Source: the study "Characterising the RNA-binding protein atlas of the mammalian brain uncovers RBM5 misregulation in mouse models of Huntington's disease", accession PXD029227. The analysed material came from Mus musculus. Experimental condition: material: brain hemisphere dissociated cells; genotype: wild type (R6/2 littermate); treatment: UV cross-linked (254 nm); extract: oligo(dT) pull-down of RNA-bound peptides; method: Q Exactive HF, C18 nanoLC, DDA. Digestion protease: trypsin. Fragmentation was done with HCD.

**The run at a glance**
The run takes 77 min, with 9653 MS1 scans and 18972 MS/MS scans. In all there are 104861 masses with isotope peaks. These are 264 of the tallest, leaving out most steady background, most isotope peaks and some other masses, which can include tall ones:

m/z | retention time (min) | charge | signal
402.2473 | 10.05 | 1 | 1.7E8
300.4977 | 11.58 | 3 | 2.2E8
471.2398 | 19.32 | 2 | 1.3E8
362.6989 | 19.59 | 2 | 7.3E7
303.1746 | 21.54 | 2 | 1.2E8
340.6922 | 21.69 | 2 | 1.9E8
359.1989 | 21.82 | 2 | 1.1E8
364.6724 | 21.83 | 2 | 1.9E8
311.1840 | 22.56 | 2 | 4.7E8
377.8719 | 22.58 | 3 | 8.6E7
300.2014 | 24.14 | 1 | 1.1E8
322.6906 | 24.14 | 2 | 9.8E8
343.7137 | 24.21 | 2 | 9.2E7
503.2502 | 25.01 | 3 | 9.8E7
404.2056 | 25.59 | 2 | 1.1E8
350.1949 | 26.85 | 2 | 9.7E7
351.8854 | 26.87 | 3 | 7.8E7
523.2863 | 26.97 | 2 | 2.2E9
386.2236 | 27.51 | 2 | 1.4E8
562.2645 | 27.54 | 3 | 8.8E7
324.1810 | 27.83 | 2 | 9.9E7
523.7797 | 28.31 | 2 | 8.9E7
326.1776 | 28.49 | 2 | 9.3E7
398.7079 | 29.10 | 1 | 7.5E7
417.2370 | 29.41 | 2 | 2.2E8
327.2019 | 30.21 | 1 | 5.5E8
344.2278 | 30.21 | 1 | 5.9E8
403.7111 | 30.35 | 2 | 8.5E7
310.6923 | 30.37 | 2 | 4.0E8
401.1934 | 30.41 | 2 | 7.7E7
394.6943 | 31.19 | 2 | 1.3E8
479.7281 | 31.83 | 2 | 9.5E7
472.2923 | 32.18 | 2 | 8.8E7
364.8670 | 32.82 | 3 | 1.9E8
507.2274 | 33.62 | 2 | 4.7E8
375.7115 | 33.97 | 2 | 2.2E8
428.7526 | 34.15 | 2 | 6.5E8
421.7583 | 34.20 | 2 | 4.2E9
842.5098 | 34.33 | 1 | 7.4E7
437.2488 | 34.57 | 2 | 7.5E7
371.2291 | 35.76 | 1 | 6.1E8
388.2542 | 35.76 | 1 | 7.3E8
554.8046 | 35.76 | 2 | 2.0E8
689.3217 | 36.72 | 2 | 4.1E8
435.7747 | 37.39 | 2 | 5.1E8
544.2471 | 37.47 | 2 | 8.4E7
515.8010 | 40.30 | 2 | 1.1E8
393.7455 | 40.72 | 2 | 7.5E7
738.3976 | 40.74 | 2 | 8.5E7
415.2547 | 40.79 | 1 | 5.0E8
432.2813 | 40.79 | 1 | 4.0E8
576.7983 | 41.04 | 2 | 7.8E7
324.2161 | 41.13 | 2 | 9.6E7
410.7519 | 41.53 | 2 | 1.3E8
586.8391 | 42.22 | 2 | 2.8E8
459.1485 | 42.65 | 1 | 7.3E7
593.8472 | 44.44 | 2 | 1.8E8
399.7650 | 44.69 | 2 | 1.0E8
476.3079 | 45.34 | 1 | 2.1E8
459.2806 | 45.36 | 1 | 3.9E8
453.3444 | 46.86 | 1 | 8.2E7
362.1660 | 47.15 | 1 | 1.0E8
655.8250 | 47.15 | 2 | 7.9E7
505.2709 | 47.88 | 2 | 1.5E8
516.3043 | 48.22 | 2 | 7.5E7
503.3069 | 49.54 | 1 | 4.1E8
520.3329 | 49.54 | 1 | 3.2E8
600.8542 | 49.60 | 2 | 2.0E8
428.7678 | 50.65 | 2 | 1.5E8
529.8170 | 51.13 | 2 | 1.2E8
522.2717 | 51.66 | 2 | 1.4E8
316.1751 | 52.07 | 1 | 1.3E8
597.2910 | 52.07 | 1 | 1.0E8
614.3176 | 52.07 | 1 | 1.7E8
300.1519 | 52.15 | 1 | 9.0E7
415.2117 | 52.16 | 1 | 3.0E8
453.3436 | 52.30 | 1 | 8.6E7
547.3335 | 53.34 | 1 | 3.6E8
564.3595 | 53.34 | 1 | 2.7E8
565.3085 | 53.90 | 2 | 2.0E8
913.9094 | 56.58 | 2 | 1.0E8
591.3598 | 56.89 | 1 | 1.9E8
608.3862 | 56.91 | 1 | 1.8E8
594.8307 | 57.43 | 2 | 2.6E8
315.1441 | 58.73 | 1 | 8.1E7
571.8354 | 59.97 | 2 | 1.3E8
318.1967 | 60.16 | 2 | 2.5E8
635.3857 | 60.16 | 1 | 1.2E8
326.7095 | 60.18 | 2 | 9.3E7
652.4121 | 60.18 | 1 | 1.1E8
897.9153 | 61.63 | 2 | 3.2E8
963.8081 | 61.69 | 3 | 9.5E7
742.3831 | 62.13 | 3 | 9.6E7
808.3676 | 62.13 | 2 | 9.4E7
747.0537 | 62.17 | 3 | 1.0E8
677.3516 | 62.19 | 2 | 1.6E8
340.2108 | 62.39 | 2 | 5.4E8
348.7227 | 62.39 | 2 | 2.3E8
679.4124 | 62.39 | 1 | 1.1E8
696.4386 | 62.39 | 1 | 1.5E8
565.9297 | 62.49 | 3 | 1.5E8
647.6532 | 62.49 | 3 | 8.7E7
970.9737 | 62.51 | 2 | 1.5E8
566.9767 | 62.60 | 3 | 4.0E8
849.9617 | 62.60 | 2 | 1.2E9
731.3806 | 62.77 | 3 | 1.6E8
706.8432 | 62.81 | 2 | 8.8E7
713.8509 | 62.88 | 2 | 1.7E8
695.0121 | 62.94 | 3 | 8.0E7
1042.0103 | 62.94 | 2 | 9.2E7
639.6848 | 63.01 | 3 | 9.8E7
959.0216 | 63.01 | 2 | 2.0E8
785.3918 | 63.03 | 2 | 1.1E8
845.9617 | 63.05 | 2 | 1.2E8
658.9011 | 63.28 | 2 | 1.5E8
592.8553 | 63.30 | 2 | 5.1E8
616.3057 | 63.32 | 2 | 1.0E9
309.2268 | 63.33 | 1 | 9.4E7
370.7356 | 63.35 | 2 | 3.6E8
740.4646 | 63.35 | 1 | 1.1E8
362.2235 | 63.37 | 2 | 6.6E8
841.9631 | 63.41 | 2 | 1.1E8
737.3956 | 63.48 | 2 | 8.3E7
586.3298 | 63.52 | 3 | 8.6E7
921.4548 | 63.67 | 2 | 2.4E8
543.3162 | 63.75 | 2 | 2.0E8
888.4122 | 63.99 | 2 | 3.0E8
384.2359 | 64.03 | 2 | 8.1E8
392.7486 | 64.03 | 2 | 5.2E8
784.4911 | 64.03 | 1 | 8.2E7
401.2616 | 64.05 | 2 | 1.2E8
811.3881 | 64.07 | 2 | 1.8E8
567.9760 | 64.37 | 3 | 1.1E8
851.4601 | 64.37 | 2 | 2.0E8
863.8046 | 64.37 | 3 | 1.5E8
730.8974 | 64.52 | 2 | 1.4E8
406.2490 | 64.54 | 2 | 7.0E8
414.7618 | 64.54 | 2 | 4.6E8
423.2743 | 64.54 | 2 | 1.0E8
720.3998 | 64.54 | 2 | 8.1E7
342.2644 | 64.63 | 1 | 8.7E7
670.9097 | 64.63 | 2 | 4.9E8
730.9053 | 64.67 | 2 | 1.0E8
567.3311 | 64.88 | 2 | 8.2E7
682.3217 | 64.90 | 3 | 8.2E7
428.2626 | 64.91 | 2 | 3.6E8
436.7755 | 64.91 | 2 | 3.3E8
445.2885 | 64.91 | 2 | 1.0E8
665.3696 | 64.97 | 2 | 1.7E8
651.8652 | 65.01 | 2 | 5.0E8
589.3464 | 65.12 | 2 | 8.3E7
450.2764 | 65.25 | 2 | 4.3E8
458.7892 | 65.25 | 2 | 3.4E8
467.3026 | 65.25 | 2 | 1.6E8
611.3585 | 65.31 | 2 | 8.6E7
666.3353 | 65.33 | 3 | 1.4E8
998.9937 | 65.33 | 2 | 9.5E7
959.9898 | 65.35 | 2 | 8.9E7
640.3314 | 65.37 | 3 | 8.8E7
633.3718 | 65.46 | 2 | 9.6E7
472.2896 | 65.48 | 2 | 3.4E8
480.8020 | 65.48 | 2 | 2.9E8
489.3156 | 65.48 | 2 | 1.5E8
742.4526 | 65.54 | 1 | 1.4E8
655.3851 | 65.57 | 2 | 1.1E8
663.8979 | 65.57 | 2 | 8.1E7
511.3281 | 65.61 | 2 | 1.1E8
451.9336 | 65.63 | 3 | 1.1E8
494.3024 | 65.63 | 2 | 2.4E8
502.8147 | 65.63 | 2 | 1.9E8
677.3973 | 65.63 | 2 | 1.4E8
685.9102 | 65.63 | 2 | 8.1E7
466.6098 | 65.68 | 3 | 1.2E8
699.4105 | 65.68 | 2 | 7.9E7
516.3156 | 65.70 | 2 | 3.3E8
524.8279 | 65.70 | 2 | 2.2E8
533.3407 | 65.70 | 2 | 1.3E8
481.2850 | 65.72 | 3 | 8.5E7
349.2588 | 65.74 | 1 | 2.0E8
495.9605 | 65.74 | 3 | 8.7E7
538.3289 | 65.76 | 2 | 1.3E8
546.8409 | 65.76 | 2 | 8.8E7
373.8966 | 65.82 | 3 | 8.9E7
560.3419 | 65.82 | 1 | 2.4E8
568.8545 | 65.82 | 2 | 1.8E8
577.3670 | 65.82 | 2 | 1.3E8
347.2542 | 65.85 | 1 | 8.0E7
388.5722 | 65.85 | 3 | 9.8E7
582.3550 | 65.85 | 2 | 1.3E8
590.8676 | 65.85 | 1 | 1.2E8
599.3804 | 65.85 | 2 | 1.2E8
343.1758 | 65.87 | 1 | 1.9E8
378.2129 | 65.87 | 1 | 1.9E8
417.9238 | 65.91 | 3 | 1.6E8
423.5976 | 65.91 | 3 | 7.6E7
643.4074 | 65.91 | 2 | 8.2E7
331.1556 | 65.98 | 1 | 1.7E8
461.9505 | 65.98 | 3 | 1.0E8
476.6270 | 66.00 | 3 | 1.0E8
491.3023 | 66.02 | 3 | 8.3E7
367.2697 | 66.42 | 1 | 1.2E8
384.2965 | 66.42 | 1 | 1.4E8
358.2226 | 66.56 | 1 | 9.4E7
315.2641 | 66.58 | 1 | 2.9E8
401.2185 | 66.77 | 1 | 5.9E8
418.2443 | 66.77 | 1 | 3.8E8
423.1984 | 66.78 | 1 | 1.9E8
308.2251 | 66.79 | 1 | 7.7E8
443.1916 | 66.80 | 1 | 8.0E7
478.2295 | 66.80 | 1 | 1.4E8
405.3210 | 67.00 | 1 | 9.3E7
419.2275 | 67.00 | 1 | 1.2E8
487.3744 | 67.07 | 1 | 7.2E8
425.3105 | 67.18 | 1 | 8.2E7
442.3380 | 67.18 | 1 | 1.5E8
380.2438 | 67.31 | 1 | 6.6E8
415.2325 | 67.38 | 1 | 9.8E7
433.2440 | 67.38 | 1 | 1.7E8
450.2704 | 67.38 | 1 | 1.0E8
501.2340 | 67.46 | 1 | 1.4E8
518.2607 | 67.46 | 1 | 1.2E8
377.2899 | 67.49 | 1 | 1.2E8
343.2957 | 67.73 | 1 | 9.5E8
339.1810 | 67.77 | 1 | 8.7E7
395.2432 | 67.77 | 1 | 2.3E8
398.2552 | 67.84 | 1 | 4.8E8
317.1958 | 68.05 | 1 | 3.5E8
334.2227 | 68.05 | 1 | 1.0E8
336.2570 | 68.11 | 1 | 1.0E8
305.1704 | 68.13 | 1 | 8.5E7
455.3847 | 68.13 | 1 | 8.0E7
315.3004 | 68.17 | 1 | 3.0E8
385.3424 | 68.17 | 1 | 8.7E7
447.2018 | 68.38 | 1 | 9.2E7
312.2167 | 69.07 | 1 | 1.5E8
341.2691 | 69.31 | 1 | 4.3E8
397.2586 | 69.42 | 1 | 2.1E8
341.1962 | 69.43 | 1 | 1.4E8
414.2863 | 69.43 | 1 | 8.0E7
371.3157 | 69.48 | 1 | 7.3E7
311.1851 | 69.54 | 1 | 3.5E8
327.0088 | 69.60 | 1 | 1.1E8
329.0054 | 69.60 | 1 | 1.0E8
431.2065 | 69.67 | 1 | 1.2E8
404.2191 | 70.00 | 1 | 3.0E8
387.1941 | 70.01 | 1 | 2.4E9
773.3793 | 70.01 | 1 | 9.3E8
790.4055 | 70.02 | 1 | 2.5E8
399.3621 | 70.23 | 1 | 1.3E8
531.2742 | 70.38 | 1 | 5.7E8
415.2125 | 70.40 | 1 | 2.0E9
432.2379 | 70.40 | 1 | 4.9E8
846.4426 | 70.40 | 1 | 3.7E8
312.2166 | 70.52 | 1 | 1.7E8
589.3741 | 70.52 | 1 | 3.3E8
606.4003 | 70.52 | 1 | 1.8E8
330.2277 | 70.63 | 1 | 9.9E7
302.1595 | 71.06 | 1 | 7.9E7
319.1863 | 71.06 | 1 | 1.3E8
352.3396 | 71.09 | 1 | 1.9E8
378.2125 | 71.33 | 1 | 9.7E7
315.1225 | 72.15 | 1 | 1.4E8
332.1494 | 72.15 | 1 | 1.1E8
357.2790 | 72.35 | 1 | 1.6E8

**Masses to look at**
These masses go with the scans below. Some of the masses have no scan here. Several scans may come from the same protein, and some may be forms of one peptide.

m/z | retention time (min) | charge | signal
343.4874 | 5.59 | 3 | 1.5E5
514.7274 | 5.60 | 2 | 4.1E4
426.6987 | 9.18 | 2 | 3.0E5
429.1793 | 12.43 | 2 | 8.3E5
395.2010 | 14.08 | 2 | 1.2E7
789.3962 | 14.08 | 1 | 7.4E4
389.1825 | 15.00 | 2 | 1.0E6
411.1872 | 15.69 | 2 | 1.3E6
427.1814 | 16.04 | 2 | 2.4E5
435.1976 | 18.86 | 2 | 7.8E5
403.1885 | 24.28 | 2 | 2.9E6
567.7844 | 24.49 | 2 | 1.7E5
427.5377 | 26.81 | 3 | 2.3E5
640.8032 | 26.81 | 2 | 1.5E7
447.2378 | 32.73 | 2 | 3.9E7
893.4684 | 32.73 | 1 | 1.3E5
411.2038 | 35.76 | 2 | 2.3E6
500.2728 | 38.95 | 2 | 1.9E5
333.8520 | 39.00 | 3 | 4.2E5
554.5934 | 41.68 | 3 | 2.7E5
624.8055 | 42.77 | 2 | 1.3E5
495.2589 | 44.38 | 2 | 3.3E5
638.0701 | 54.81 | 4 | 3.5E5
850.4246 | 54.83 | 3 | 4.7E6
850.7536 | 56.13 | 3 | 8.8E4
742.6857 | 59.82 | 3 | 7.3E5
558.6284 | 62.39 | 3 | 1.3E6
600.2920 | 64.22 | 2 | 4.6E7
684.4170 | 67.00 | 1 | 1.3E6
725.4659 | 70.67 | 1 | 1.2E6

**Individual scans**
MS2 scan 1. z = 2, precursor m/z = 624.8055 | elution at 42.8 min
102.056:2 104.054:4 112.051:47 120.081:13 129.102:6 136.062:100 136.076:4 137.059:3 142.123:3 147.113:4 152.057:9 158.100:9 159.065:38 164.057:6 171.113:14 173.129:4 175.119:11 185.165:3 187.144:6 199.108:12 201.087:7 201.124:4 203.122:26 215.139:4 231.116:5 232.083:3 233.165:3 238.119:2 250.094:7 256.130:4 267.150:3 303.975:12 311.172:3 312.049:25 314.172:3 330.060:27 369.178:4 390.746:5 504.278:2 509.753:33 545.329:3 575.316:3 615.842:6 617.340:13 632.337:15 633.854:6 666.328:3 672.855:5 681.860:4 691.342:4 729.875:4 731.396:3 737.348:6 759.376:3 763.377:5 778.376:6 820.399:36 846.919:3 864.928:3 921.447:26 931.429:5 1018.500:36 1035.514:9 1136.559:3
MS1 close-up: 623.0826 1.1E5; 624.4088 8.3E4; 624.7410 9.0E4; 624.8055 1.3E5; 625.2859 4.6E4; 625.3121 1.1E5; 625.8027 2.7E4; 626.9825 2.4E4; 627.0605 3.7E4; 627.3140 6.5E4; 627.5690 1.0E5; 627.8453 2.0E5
Suggested sequence: MVPTGMGASLER, probability 99%
From: Heterogeneous nuclear ribonucleoprotein M (Hnrnpm, Q9D0E1)
Peak identities:
102.056  imm(E)
104.054  imm(M)
175.119  y1
203.122  a2
231.116  b2
238.119  PTG-H2O internal
256.130  PTG internal
504.278  y4
509.753  y10^2
575.316  y5
632.337  y6
763.377  y7
820.399  y8
921.447  y9
1018.500  y10

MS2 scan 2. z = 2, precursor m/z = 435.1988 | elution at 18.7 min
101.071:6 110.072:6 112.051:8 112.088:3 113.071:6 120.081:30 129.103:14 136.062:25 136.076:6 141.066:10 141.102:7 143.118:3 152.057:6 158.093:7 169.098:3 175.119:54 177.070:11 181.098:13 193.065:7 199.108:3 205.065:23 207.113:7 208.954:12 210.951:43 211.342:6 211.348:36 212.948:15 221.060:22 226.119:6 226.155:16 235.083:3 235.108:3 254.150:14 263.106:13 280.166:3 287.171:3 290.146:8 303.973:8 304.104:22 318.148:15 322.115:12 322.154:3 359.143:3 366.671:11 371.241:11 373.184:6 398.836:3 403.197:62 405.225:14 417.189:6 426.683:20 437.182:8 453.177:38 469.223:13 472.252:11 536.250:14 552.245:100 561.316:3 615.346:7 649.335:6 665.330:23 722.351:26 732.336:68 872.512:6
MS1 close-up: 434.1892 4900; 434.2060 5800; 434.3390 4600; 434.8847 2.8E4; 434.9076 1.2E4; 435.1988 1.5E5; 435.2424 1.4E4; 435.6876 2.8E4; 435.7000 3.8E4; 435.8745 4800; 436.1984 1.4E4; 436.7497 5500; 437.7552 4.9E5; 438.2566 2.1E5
Suggested sequence: M[Oxidation]GLVM[Dioxidation]DR, probability 90%
From: Heterogeneous nuclear ribonucleoprotein M (Hnrnpm, Q9D0E1)
Peak identities:
112.088  imm(R-NH3)
141.066  b2-CH4SO
158.093  y1-NH3
175.119  y1
177.070  a2
205.065  b2
254.150  b3-CH4SO
290.146  y2
318.148  b3
403.197  p-CH4SO^2
426.683  p-NH3^2
453.177  y3
552.245  y4
665.330  y5
722.351  y6

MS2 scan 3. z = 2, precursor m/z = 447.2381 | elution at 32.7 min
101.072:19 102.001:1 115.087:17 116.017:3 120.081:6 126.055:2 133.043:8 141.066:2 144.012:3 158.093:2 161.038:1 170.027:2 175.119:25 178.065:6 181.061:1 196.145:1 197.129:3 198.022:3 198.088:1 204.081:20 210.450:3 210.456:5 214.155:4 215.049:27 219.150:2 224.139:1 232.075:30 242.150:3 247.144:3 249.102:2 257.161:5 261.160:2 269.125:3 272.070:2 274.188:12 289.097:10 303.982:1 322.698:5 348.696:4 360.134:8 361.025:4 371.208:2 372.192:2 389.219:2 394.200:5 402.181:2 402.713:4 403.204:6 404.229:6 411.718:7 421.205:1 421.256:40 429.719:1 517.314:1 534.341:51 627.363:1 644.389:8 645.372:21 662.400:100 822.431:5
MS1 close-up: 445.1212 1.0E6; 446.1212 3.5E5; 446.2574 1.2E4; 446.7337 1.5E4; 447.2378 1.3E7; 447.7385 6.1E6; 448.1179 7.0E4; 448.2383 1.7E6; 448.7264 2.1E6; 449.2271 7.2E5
Suggested sequence: AC[Carbamidomethyl]QIFVR, probability 99%
From: Heterogeneous nuclear ribonucleoprotein M (Hnrnpm, Q9D0E1)
Peak identities:
101.072  imm(Q)
120.081  imm(F)
133.043  imm(C(cam))
158.093  y1-NH3
175.119  y1
204.081  a2
214.155  QI-CO internal
219.150  FV-CO internal
232.075  b2
242.150  QI internal
247.144  FV internal
257.161  y2-NH3
261.160  IF internal
274.188  y2
289.097  C[Carbamidomethyl]Q internal
360.134  b3
389.219  QIF internal
402.181  C[Carbamidomethyl]QI internal
403.204  y6-NH3^2
404.229  y3-NH3
411.718  y6^2
421.256  y3
517.314  y4-NH3
534.341  y4
645.372  y5-NH3
662.400  y5
822.431  y6

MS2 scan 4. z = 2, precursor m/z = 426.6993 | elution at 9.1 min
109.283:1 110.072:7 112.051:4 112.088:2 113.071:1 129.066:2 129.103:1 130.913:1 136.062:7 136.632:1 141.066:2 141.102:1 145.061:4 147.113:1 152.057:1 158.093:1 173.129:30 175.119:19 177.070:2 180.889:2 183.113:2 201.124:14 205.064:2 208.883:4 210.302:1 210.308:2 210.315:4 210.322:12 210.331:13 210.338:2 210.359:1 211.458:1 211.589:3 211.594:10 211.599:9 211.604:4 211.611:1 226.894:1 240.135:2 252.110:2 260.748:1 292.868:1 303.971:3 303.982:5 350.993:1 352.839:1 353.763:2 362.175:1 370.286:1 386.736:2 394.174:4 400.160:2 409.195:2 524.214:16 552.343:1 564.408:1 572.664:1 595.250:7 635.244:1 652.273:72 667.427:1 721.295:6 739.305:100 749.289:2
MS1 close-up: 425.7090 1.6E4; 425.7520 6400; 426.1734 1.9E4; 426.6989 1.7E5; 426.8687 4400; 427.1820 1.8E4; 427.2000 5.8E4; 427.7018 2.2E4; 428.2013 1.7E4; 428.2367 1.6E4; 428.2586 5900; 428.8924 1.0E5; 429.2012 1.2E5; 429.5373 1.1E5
Suggested sequence: ISGAGM[Dioxidation]ER, probability 85% or anything else, probability 15%
From: Heterogeneous nuclear ribonucleoprotein M (Hnrnpm, Q9D0E1)
Peak identities:
112.088  imm(R-NH3)
129.066  GA internal
145.061  SG internal
158.093  y1-NH3
173.129  a2
175.119  y1
183.113  b2-H2O
201.124  b2
240.135  b3-H2O
524.214  y4
595.250  y5
635.244  y6-NH3
652.273  y6
721.295  y7-H2O
739.305  y7

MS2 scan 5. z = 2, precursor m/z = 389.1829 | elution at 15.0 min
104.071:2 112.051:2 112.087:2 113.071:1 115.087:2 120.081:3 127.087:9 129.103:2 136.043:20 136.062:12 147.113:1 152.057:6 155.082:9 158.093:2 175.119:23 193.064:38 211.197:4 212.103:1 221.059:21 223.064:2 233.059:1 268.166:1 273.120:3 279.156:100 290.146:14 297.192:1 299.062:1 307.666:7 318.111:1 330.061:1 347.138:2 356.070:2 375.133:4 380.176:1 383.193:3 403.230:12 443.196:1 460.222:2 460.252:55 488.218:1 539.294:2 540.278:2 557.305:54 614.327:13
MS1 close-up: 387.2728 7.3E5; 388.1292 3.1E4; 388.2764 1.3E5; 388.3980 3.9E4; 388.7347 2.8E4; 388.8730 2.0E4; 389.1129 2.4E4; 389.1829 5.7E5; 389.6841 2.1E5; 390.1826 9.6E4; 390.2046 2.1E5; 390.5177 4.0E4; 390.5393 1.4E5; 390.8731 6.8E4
Suggested sequence: M[Dioxidation]GPGIDR, probability 90%
From: Heterogeneous nuclear ribonucleoprotein M (Hnrnpm, Q9D0E1)
Peak identities:
112.087  imm(R-NH3)
127.087  GP-CO internal
136.043  a1
155.082  GP internal
158.093  y1-NH3
175.119  y1
193.064  a2
212.103  GPG internal
221.059  b2
268.166  PGI internal
273.120  y2-NH3
279.156  y5^2
290.146  y2
307.666  y6^2
318.111  b3
347.138  a4
375.133  b4
380.176  p-H2O^2
383.193  PGID internal
403.230  y3
460.222  a5
460.252  y4
488.218  b5
539.294  y5-H2O
540.278  y5-NH3
557.305  y5
614.327  y6

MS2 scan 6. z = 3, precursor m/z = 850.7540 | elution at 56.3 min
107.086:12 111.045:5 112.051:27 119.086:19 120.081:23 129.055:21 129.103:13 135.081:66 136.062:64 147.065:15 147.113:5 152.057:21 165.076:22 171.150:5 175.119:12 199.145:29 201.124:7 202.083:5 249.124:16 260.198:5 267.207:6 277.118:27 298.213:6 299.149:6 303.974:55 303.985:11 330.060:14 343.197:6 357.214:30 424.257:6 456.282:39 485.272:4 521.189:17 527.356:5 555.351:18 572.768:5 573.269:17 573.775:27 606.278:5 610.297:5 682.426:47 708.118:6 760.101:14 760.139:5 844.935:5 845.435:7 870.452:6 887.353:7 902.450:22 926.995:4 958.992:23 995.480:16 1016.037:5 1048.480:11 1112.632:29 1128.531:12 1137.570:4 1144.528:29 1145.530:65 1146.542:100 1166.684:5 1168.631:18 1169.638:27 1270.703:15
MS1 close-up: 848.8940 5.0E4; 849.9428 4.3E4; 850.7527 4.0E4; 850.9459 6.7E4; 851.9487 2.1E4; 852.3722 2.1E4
Suggested sequence: FEEDIIN[Deamidated]SM[Oxidation]SNSPATSKPPVTLR, probability 65% or FEEDIINSM[Oxidation]SN[Deamidated]SPATSKPPVTLR, probability 25%
Localization is not certain.
From: Poly(rC)-binding protein 3 (Pcbp3, P57722)
Peak identities, taking the likeliest candidate:
120.081  imm(F)
175.119  y1
249.124  a2
277.118  b2
521.189  b4
682.426  y6
844.935  y16^2
845.435  y16^2 isotope
870.452  y17-CH4SO^2
902.450  y17^2
926.995  y18-CH4SO^2
958.992  y18^2
1137.570  y21^2
1166.684  y11

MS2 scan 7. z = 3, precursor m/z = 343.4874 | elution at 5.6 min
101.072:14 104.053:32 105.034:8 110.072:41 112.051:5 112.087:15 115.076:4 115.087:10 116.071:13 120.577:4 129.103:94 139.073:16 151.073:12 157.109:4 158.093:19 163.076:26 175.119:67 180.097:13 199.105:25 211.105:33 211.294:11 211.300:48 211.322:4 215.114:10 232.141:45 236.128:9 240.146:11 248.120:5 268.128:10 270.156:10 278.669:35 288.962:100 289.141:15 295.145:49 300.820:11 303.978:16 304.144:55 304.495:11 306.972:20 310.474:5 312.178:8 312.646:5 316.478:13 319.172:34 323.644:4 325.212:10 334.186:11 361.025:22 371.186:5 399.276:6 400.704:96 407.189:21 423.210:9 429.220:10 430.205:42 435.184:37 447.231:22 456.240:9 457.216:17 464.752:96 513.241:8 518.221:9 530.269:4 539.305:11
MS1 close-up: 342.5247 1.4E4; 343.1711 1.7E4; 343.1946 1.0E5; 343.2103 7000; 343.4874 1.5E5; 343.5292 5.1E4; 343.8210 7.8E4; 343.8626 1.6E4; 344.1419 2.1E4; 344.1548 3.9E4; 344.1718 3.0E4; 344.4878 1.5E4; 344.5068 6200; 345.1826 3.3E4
Suggested sequence: RM[Oxidation]MM[Oxidation]QSGR, probability 85% or RMM[Oxidation]M[Oxidation]QSGR, probability 10%
Localization is not certain.
From: ADP/ATP translocase 1 (Slc25a4, P48962) (or a close relative)
Peak identities, taking the likeliest candidate:
101.072  imm(Q)
104.053  imm(M)
112.087  imm(R-NH3)
157.109  y1-H2O
158.093  y1-NH3
175.119  y1
215.114  y2-NH3
232.141  y2
240.146  b2-CH4SO
304.144  b2
319.172  y3
371.186  b3-CH4SO
407.189  a3
429.220  y4-H2O
430.205  y4-NH3
435.184  b3
447.231  y4
518.221  b4-CH4SO
530.269  y5-CH4SO

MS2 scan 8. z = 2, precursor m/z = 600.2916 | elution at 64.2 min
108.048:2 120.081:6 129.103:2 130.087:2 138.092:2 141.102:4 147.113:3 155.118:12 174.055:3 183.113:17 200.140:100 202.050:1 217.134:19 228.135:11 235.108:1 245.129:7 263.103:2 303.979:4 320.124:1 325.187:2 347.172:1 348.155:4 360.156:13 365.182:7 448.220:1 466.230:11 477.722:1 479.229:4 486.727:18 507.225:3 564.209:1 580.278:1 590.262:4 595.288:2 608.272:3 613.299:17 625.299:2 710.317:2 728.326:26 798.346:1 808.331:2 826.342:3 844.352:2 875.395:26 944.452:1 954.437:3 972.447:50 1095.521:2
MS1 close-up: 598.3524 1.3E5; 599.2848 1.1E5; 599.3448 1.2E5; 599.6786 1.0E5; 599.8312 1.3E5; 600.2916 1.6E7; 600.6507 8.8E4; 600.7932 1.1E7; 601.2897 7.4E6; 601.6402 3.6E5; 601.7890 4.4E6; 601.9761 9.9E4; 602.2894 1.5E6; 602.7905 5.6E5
Suggested sequence: NLPFDFTW[Dioxidation]K, probability 90%
From: Heterogeneous nuclear ribonucleoprotein M (Hnrnpm, Q9D0E1)
Peak identities:
120.081  imm(F)
129.103  y1-H2O
130.087  y1-NH3
147.113  y1
200.140  a2
217.134  PF-CO internal
228.135  b2
235.108  FD-CO internal
245.129  PF internal
263.103  FD internal
320.124  TW[Dioxidation] internal
325.187  b3
347.172  y2-H2O
348.155  y2-NH3
360.156  PFD internal
365.182  y2
448.220  y3-H2O
466.230  y3
477.722  y7-H2O^2
486.727  y7^2
507.225  PFDF internal
595.288  y4-H2O
608.272  PFDFT internal
613.299  y4
710.317  y5-H2O
728.326  y5
826.342  PFDFTW[Dioxidation] internal
875.395  y6
954.437  y7-H2O
972.447  y7

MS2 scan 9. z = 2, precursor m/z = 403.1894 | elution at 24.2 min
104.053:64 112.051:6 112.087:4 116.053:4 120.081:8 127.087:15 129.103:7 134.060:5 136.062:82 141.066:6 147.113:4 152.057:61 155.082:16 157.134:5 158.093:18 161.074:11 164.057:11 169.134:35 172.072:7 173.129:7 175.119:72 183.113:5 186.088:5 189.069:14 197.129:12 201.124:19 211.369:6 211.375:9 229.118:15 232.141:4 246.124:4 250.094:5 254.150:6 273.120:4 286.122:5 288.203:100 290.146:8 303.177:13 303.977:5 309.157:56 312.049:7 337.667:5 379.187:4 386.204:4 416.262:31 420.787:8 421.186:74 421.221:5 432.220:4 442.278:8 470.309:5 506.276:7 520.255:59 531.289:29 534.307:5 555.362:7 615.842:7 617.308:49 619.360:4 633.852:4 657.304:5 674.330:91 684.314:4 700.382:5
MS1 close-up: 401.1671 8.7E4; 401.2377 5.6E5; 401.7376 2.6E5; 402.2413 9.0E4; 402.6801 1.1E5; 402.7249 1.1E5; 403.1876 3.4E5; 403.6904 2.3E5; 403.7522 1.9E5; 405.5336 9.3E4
Suggested sequence: MGPVMDR, probability 99%
From: Heterogeneous nuclear ribonucleoprotein M (Hnrnpm, Q9D0E1)
Peak identities:
104.053  imm(M)
112.087  imm(R-NH3)
127.087  GP-CO internal
155.082  GP internal
158.093  y1-NH3
161.074  a2
169.134  PV-CO internal
175.119  y1
189.069  b2
197.129  PV internal
254.150  GPV internal
273.120  y2-NH3
286.122  b3
290.146  y2
309.157  y5^2
337.667  y6^2
421.186  y3
520.255  y4
617.308  y5
657.304  y6-NH3
674.330  y6

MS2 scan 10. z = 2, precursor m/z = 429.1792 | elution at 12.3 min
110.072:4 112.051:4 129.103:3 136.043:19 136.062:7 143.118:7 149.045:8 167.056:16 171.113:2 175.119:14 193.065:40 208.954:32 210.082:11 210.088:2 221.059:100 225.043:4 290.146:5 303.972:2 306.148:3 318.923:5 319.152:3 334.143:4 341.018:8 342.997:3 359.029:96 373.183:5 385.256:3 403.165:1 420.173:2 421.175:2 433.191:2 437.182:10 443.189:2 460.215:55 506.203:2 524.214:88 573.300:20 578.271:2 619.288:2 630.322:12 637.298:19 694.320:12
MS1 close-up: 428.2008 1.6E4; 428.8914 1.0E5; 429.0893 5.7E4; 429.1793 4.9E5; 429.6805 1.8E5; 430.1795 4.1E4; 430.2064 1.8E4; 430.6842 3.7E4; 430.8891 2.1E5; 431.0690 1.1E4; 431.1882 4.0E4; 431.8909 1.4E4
Suggested sequence: M[Dioxidation]GLSM[Oxidation]DR, probability 90%
From: Heterogeneous nuclear ribonucleoprotein M (Hnrnpm, Q9D0E1) (or a close relative)
Peak identities:
136.043  a1
143.118  GL-CO internal
171.113  GL internal
175.119  y1
193.065  a2
221.059  b2
290.146  y2
306.148  a3
319.152  y5^2
334.143  b3
373.183  y3-CH4SO
403.165  b4-H2O
420.173  p-H2O^2
421.175  b4
437.182  y3
460.215  y4-CH4SO
506.203  y4-H2O
524.214  y4
573.300  y5-CH4SO
619.288  y5-H2O
630.322  y6-CH4SO
637.298  y5
694.320  y6

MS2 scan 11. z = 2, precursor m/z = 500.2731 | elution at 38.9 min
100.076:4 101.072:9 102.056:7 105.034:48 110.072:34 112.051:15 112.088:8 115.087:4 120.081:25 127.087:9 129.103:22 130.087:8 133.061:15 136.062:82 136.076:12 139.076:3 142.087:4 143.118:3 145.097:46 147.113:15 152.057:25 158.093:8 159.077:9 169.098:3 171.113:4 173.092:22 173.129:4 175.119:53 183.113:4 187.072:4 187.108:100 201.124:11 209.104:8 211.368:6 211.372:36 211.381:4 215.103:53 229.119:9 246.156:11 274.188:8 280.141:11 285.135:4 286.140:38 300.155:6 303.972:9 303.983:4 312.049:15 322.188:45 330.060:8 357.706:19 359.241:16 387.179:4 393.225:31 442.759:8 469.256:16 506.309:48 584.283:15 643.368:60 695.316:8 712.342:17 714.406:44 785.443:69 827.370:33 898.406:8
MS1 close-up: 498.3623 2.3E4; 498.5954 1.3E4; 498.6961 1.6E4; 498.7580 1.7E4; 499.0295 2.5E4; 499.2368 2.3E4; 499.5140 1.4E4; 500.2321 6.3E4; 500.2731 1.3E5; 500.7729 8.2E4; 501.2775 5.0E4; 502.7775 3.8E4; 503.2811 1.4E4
Suggested sequence: DVAAHFLAR, probability 99%
From: Adenylate cyclase type 5 (Adcy5, P84309) (or a close relative)
Peak identities:
110.072  imm(H)
112.088  imm(R-NH3)
120.081  imm(F)
143.118  VA-CO internal
158.093  y1-NH3
171.113  VA internal
175.119  y1
187.108  a2
209.104  AH internal
215.103  b2
246.156  y2
280.141  AAH internal
285.135  HF internal
286.140  b3
322.188  y5^2
357.706  y6^2
359.241  y3
393.225  y7^2
442.759  y8^2
506.309  y4
643.368  y5
714.406  y6
785.443  y7
Likely interfering peptide: TADQDFFR, 2+, precursor 500.23. Ions: b2 173.092, y3 469.256, y4 584.283, y5 712.342, y6 827.370, y7 898.406

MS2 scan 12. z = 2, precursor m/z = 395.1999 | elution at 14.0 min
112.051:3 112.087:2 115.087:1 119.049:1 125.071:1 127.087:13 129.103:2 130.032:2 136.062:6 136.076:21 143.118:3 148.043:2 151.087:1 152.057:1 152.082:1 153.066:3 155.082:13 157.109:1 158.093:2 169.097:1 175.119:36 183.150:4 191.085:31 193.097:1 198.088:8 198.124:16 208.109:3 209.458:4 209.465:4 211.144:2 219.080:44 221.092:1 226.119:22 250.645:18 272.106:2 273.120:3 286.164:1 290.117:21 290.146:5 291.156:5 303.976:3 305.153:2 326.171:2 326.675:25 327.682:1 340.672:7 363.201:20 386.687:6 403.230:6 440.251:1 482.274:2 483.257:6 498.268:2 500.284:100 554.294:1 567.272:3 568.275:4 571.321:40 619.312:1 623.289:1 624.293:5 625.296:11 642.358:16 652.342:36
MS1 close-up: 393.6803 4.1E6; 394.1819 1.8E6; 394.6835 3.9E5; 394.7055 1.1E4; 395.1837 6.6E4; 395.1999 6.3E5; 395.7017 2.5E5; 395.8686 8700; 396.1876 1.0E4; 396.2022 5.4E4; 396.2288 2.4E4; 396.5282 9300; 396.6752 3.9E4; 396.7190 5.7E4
Suggested sequence: M[Oxidation]AAPIDR, probability 99%
From: Heterogeneous nuclear ribonucleoprotein M (Hnrnpm, Q9D0E1)
Peak identities:
112.087  imm(R-NH3)
155.082  b2-CH4SO
157.109  y1-H2O
158.093  y1-NH3
169.097  AP internal
175.119  y1
183.150  PI-CO internal
191.085  a2
211.144  PI internal
219.080  b2
226.119  b3-CH4SO
250.645  y4^2
272.106  b3-H2O
273.120  y2-NH3
286.164  y5^2
290.117  b3
290.146  y2
326.171  PID internal
363.201  p-CH4SO^2
386.687  p-NH3^2
403.230  y3
482.274  y4-H2O
483.257  y4-NH3
500.284  y4
554.294  y5-NH3
571.321  y5
642.358  y6

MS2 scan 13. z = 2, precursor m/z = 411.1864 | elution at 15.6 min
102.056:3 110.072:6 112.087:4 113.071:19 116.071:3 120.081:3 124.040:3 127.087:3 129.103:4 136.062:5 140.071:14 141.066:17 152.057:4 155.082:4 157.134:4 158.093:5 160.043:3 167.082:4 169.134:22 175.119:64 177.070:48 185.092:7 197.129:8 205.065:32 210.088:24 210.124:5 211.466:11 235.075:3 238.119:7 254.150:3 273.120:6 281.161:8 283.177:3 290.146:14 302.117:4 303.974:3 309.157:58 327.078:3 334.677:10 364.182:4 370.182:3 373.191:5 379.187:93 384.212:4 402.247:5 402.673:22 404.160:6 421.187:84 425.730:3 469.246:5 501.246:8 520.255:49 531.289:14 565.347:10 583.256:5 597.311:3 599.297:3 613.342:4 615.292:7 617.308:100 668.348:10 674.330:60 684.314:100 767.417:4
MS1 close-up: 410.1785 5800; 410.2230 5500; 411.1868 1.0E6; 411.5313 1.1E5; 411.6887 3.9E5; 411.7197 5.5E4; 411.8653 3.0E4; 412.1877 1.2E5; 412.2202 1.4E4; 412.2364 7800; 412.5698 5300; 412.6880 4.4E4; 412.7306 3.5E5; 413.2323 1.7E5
Relative to scan 9, this peptide measures about 15.99 Da heavier. Recurring here: that scan's y1, y2, y3, y4, y5, y5^2 and y6. Moved by the same mass: scan 9's b2 to 205.065, b3 to 302.117.
Suggested sequence: M[Oxidation]GPVMDR, probability 99%
From: Heterogeneous nuclear ribonucleoprotein M (Hnrnpm, Q9D0E1)
Peak identities:
112.087  imm(R-NH3)
127.087  GP-CO internal
141.066  b2-CH4SO
155.082  GP internal
158.093  y1-NH3
169.134  PV-CO internal
175.119  y1
177.070  a2
197.129  PV internal
205.065  b2
238.119  b3-CH4SO
254.150  GPV internal
273.120  y2-NH3
290.146  y2
302.117  b3
309.157  y5^2
379.187  p-CH4SO^2
402.673  p-NH3^2
404.160  y3-NH3
421.187  y3
520.255  y4
583.256  b6-CH4SO
599.297  y5-H2O
617.308  y5
674.330  y6
Likely interfering peptide: ETSM[Oxidation]VHELNR, 3+, precursor 411.20. Ions: y3 402.247, y4 531.289, y5 668.348, y6 767.417

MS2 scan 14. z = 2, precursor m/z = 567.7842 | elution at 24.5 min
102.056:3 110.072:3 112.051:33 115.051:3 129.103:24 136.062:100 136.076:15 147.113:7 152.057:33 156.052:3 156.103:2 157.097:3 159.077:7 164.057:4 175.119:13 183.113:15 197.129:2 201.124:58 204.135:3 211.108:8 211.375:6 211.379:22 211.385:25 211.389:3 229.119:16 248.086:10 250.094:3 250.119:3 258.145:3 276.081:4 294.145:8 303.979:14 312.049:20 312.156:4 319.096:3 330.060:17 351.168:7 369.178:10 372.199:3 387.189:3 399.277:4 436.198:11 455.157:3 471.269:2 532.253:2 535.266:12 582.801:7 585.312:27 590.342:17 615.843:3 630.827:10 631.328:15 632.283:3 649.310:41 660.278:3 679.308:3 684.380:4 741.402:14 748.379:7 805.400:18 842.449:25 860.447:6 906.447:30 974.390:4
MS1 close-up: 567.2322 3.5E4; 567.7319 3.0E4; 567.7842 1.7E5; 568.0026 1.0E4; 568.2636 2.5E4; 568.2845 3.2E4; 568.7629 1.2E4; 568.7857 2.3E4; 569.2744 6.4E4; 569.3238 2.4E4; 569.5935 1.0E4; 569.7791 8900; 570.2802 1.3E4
Suggested sequence: EVTGVNVNM[Oxidation]R, probability 99%
From: Adenylate cyclase type 5 (Adcy5, P84309) (or a close relative)
Peak identities:
102.056  a1
175.119  y1
201.124  a2
211.108  b2-H2O
229.119  b2
258.145  VTG internal
312.156  b3-H2O
369.178  b4-H2O
372.199  y3-CH4SO
387.189  b4
436.198  y3
471.269  y4-CH4SO
535.266  y4
585.312  y5-CH4SO
632.283  y5-NH3
649.310  y5
684.380  y6-CH4SO
741.402  y7-CH4SO
748.379  y6
805.400  y7
842.449  y8-CH4SO
906.447  y8

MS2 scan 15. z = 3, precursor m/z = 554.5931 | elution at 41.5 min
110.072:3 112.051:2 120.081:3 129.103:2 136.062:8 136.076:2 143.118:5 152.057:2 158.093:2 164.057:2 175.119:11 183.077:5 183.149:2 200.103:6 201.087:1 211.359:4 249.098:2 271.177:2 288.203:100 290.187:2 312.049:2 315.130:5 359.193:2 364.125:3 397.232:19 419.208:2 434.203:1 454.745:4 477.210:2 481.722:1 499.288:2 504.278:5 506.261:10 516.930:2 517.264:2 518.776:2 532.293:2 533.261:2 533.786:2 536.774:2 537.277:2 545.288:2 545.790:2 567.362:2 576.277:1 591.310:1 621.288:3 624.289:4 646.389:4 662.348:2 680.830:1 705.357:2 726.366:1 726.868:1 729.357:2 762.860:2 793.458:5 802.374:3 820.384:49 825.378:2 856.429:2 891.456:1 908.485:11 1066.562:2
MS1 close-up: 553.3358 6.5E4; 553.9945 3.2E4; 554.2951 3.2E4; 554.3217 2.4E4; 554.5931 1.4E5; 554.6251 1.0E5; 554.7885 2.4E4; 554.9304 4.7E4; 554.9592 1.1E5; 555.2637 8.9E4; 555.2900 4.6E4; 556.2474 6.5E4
Suggested sequence: M[Oxidation]GPLGLDHM[Dioxidation]ASSIER, probability 40% or anything else, probability 60%
From: Heterogeneous nuclear ribonucleoprotein M (Hnrnpm, Q9D0E1), if the peptide is right
Peak identities:
110.072  imm(H)
158.093  y1-NH3
175.119  y1
481.722  y8^2
504.278  y4
533.261  p-CH4SO^3
591.310  y5
624.289  y11^2
662.348  y6
680.830  y12^2
729.357  y13^2
825.378  y7

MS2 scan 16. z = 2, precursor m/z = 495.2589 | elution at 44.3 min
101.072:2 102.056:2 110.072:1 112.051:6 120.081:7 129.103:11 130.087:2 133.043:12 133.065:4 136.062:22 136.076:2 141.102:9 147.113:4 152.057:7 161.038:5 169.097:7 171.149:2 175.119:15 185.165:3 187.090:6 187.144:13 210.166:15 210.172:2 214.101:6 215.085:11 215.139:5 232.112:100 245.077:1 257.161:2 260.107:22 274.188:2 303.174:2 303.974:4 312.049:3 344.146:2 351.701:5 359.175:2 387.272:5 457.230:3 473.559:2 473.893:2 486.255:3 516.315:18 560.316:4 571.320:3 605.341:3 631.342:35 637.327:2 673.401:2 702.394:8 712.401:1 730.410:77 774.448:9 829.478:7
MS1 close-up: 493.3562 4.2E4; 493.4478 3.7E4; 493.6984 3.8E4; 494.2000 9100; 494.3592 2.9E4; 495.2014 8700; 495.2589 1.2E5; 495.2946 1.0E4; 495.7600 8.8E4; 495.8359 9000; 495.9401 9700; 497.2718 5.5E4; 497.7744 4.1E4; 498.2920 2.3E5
Suggested sequence: C[Carbamidomethyl]VVDELVR, probability 99%
From: Probable cysteine--tRNA ligase, mitochondrial (Cars2, Q8BYM8)
Peak identities:
102.056  imm(E)
133.043  a1
175.119  y1
232.112  a2
245.077  DE internal
257.161  y2-NH3
260.107  b2
274.188  y2
344.146  VDE internal
359.175  b3
387.272  y3
457.230  VDEL internal
486.255  p-H2O^2
516.315  y4
631.342  y5
712.401  y6-H2O
730.410  y6
829.478  y7

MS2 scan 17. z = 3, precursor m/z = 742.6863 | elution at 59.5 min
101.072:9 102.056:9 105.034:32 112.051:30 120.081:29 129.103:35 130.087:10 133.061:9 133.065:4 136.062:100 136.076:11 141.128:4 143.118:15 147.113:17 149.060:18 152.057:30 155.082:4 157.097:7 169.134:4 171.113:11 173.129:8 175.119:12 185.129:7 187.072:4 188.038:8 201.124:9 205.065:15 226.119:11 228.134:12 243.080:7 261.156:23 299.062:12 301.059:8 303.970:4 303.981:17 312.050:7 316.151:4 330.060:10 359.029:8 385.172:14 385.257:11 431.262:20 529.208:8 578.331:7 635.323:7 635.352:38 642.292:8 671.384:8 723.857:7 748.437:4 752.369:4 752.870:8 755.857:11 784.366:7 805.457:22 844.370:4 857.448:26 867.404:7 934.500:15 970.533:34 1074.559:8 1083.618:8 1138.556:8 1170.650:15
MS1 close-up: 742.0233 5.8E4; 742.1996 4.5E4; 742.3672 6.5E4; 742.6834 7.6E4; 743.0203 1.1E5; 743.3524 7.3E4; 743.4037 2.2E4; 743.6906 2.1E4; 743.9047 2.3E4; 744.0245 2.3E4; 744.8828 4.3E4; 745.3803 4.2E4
Suggested sequence: GIGM[Oxidation]GNLGPAGMGM[Dioxidation]EGIGFGINK, probability 50% or GIGM[Oxidation]GNLGPAGM[Dioxidation]GMEGIGFGINK, probability 40%
Localization is not certain.
From: Heterogeneous nuclear ribonucleoprotein M (Hnrnpm, Q9D0E1)
Peak identities, taking the likeliest candidate:
102.056  imm(E)
120.081  imm(F)
129.103  y1-H2O
130.087  y1-NH3
143.118  a2
147.113  y1
171.113  b2
226.119  GPA internal
228.134  b3
261.156  y2
431.262  y4
529.208  b6-NH3
578.331  y5
635.352  y6
642.292  b7-NH3
748.437  y7
755.857  y15^2
784.366  y16^2
805.457  y8
867.404  b10-NH3
934.500  y9

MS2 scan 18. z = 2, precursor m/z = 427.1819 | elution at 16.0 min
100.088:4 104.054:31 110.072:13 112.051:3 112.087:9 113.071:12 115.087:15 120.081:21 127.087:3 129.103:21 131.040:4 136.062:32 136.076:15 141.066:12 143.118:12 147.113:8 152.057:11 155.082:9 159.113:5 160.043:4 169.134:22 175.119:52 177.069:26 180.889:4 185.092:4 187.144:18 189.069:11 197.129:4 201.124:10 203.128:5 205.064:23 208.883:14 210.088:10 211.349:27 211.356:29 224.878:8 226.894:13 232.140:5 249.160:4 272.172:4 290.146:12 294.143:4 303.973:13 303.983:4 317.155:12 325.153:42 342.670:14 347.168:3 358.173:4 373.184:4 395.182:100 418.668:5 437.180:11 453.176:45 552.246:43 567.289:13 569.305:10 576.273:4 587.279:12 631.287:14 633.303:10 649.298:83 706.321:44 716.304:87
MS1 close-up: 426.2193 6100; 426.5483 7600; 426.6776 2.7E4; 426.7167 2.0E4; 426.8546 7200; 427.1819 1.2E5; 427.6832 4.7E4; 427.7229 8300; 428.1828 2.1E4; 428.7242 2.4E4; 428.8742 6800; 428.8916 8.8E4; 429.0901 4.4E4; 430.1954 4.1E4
Against scan 13, the neutral mass is about 31.99 Da heavier. The peaks in common include that scan's b2, y1 and y2. Moved by the same mass, divided by the ion's charge: scan 13's y3 to 453.176, y4 to 552.246, y5 to 649.298, y5^2 to 325.153, y6 to 706.321.
Suggested sequence: M[Oxidation]GPVM[Dioxidation]DR, probability 90%
From: Heterogeneous nuclear ribonucleoprotein M (Hnrnpm, Q9D0E1)
Peak identities:
104.054  imm(M)
112.087  imm(R-NH3)
141.066  b2-CH4SO
175.119  y1
177.069  a2
205.064  b2
290.146  y2
325.153  y5^2
395.182  p-CH4SO^2
418.668  p-NH3^2
453.176  y3
552.246  y4
631.287  y5-H2O
649.298  y5
706.321  y6

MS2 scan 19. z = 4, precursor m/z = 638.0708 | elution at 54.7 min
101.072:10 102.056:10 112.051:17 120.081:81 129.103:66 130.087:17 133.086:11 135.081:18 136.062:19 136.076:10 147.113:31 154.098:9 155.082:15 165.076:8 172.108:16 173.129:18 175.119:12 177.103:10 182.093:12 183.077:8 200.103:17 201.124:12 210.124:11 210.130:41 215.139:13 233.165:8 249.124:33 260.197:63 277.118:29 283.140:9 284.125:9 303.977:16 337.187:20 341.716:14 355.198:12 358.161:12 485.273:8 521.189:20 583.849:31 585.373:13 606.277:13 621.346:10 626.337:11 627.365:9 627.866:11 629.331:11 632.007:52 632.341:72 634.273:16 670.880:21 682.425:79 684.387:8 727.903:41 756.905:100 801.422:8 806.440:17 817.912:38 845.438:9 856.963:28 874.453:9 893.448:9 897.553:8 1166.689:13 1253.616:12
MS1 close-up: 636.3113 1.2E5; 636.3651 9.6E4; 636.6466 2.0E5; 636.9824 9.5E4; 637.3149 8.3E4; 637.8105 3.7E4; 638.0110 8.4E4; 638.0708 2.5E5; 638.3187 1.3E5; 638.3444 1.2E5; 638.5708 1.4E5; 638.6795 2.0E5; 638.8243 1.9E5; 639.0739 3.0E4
Suggested sequence: FEEDIINSM[Oxidation]SNSPATSKPPVTLR, probability 99%
From: Poly(rC)-binding protein 3 (Pcbp3, P57722)
Peak identities:
102.056  imm(E)
120.081  imm(F)
175.119  y1
249.124  a2
277.118  b2
341.716  y6^2
358.161  EDI internal
485.273  PATSK internal
521.189  b4
583.849  y11^2
585.373  y5
606.277  a5
627.365  y12^2
627.866  y12^2 isotope
634.273  b5
682.425  y6
684.387  y13^2
727.903  y14^2
801.422  y15^2
893.448  y17-NH3^2
897.553  y8
1166.689  y11

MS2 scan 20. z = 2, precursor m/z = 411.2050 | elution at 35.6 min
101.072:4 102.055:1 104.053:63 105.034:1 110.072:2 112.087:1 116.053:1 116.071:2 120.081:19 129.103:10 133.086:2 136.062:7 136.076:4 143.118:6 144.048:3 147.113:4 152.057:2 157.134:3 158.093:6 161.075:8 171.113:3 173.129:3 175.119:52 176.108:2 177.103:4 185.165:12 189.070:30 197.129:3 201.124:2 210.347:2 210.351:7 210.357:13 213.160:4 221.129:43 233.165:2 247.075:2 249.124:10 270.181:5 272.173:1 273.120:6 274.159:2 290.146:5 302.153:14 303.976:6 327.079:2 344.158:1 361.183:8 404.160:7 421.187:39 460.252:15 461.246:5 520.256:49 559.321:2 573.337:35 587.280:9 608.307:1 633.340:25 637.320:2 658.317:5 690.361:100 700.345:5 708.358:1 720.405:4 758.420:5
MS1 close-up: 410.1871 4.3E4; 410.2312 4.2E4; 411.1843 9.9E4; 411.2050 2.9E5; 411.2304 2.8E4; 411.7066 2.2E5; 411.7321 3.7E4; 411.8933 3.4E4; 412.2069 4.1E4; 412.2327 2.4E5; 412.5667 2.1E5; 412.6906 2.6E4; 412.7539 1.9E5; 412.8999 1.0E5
Suggested sequence: MGLVMDR, probability 99%
From: Heterogeneous nuclear ribonucleoprotein M (Hnrnpm, Q9D0E1)
Peak identities:
104.053  imm(M)
112.087  imm(R-NH3)
143.118  GL-CO internal
158.093  y1-NH3
161.075  a2
171.113  GL internal
175.119  y1
185.165  LV-CO internal
189.070  b2
213.160  LV internal
247.075  MD internal
270.181  GLV internal
273.120  y2-NH3
274.159  a3
290.146  y2
302.153  b3
404.160  y3-NH3
421.187  y3
520.256  y4
633.340  y5
690.361  y6

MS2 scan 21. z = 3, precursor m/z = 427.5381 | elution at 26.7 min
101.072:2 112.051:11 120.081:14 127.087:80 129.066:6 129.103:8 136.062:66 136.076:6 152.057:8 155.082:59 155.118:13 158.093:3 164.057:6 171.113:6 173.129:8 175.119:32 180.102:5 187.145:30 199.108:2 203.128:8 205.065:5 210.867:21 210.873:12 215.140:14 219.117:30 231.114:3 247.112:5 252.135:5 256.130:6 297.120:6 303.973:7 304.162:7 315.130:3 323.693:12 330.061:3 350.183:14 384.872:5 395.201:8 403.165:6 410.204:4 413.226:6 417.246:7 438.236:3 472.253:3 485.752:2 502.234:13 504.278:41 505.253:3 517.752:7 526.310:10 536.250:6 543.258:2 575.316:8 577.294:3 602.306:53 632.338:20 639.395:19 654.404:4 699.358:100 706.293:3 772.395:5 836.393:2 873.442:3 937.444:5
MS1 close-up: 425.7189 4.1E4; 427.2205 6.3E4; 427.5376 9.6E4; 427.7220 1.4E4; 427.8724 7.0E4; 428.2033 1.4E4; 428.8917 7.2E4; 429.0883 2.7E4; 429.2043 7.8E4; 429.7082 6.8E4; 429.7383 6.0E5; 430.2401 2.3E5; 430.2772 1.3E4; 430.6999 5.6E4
Relative to scan 1, this peptide measures about 32.00 Da heavier. The peaks in common include scan 1's y1, y4, y5 and y6.
Suggested sequence: M[Oxidation]VPTGM[Oxidation]GASLER, probability 99%
From: Heterogeneous nuclear ribonucleoprotein M (Hnrnpm, Q9D0E1)
Peak identities:
158.093  y1-NH3
175.119  y1
219.117  a2
247.112  b2
256.130  PTG internal
304.162  y2
403.165  PTGM[Oxidation] internal
417.246  y3
438.236  b5-CH4SO
485.752  y10-CH4SO^2
502.234  b5
504.278  y4
517.752  y10^2
575.316  y5
632.338  y6
706.293  b7
772.395  y8-CH4SO
836.393  y8
873.442  y9-CH4SO
937.444  y9

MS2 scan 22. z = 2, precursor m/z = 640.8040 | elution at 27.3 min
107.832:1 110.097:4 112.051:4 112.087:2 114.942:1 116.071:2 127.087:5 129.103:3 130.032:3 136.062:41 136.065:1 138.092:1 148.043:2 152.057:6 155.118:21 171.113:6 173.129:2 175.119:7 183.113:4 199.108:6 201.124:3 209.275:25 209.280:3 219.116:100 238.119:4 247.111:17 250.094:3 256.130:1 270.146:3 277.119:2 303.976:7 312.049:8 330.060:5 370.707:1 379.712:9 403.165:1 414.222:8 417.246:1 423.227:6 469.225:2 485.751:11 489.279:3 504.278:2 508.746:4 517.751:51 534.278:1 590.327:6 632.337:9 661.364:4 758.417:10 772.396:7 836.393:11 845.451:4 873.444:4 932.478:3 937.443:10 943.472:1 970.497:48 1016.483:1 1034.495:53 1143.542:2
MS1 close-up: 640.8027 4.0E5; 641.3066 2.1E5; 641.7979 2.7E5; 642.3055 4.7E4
Same neutral mass as scan 21, at another charge. Recurring here: that scan's b2, y1, y3, y4, y6, y8, y9 and y10^2.
Suggested sequence: M[Oxidation]VPTGM[Oxidation]GASLER, probability 99%
From: Heterogeneous nuclear ribonucleoprotein M (Hnrnpm, Q9D0E1)
Peak identities:
112.087  imm(R-NH3)
171.113  PT-CO internal
173.129  SL-CO internal
175.119  y1
183.113  b2-CH4SO
199.108  PT internal
201.124  SL internal
219.116  a2
238.119  PTG-H2O internal
247.111  b2
256.130  PTG internal
403.165  PTGM[Oxidation] internal
417.246  y3
469.225  y9^2
485.751  y10-CH4SO^2
504.278  y4
508.746  y10-H2O^2
517.751  y10^2
632.337  y6
772.396  y8-CH4SO
836.393  y8
873.444  y9-CH4SO
937.443  y9
970.497  y10-CH4SO
1016.483  y10-H2O
1034.495  y10

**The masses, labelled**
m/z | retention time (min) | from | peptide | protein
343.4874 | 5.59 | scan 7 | RM[Oxidation]MM[Oxidation]QSGR (site uncertain) | Slc25a4 (or a close relative)
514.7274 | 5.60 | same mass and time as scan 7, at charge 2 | RM[Oxidation]MM[Oxidation]QSGR (site uncertain) | Slc25a4 (or a close relative)
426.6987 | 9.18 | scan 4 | ISGAGM[Dioxidation]ER | Hnrnpm
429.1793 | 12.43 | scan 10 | M[Dioxidation]GLSM[Oxidation]DR | Hnrnpm (or a close relative)
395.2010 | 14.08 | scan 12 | M[Oxidation]AAPIDR | Hnrnpm
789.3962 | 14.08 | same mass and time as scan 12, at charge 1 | M[Oxidation]AAPIDR | Hnrnpm
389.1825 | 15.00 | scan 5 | M[Dioxidation]GPGIDR | Hnrnpm
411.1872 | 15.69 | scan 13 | M[Oxidation]GPVMDR | Hnrnpm
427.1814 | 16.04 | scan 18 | M[Oxidation]GPVM[Dioxidation]DR | Hnrnpm
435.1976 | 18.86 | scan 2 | M[Oxidation]GLVM[Dioxidation]DR | Hnrnpm
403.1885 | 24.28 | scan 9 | MGPVMDR | Hnrnpm
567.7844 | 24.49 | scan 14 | EVTGVNVNM[Oxidation]R | Adcy5 (or a close relative)
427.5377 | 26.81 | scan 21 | M[Oxidation]VPTGM[Oxidation]GASLER | Hnrnpm
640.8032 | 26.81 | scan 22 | M[Oxidation]VPTGM[Oxidation]GASLER | Hnrnpm
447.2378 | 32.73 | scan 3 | AC[Carbamidomethyl]QIFVR | Hnrnpm
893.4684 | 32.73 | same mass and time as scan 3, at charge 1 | AC[Carbamidomethyl]QIFVR | Hnrnpm
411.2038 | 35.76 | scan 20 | MGLVMDR | Hnrnpm
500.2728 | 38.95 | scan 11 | DVAAHFLAR | Adcy5 (or a close relative)
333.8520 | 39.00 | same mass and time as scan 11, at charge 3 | DVAAHFLAR | Adcy5 (or a close relative)
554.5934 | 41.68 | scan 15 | M[Oxidation]GPLGLDHM[Dioxidation]ASSIER (only a guess) | Hnrnpm, if the peptide is right
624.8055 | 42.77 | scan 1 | MVPTGMGASLER | Hnrnpm
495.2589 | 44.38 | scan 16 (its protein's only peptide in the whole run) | C[Carbamidomethyl]VVDELVR | Cars2 (rests on one peptide)
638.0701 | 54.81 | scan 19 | FEEDIINSM[Oxidation]SNSPATSKPPVTLR | Pcbp3
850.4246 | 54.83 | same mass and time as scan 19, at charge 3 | FEEDIINSM[Oxidation]SNSPATSKPPVTLR | Pcbp3
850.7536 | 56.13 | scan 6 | FEEDIIN[Deamidated]SM[Oxidation]SNSPATSKPPVTLR (site uncertain) | Pcbp3
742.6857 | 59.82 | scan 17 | GIGM[Oxidation]GNLGPAGMGM[Dioxidation]EGIGFGINK (site uncertain) | Hnrnpm
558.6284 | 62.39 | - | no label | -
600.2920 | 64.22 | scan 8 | NLPFDFTW[Dioxidation]K | Hnrnpm
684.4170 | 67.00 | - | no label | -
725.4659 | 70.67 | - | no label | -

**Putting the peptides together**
- Scans 1, 2, 3, 4, 5, 8, 9, 10, 12, 13, 17, 18, 20, 21 and 22: 10 peptides of Heterogeneous nuclear ribonucleoprotein M (Hnrnpm, Q9D0E1). These scans cover residues 322-344, 403-417, 436-442, 496-502, 524-549 and 651-666 of its 729 residues. 1 of the peptides could also come from a close relative. Scan 15 may belong here too.
- Scans 11 and 14: 2 peptides of Adenylate cyclase type 5 (Adcy5, P84309). These scans cover residues 554-563 and 1048-1056 of its 1262 residues. Each could also come from a close relative.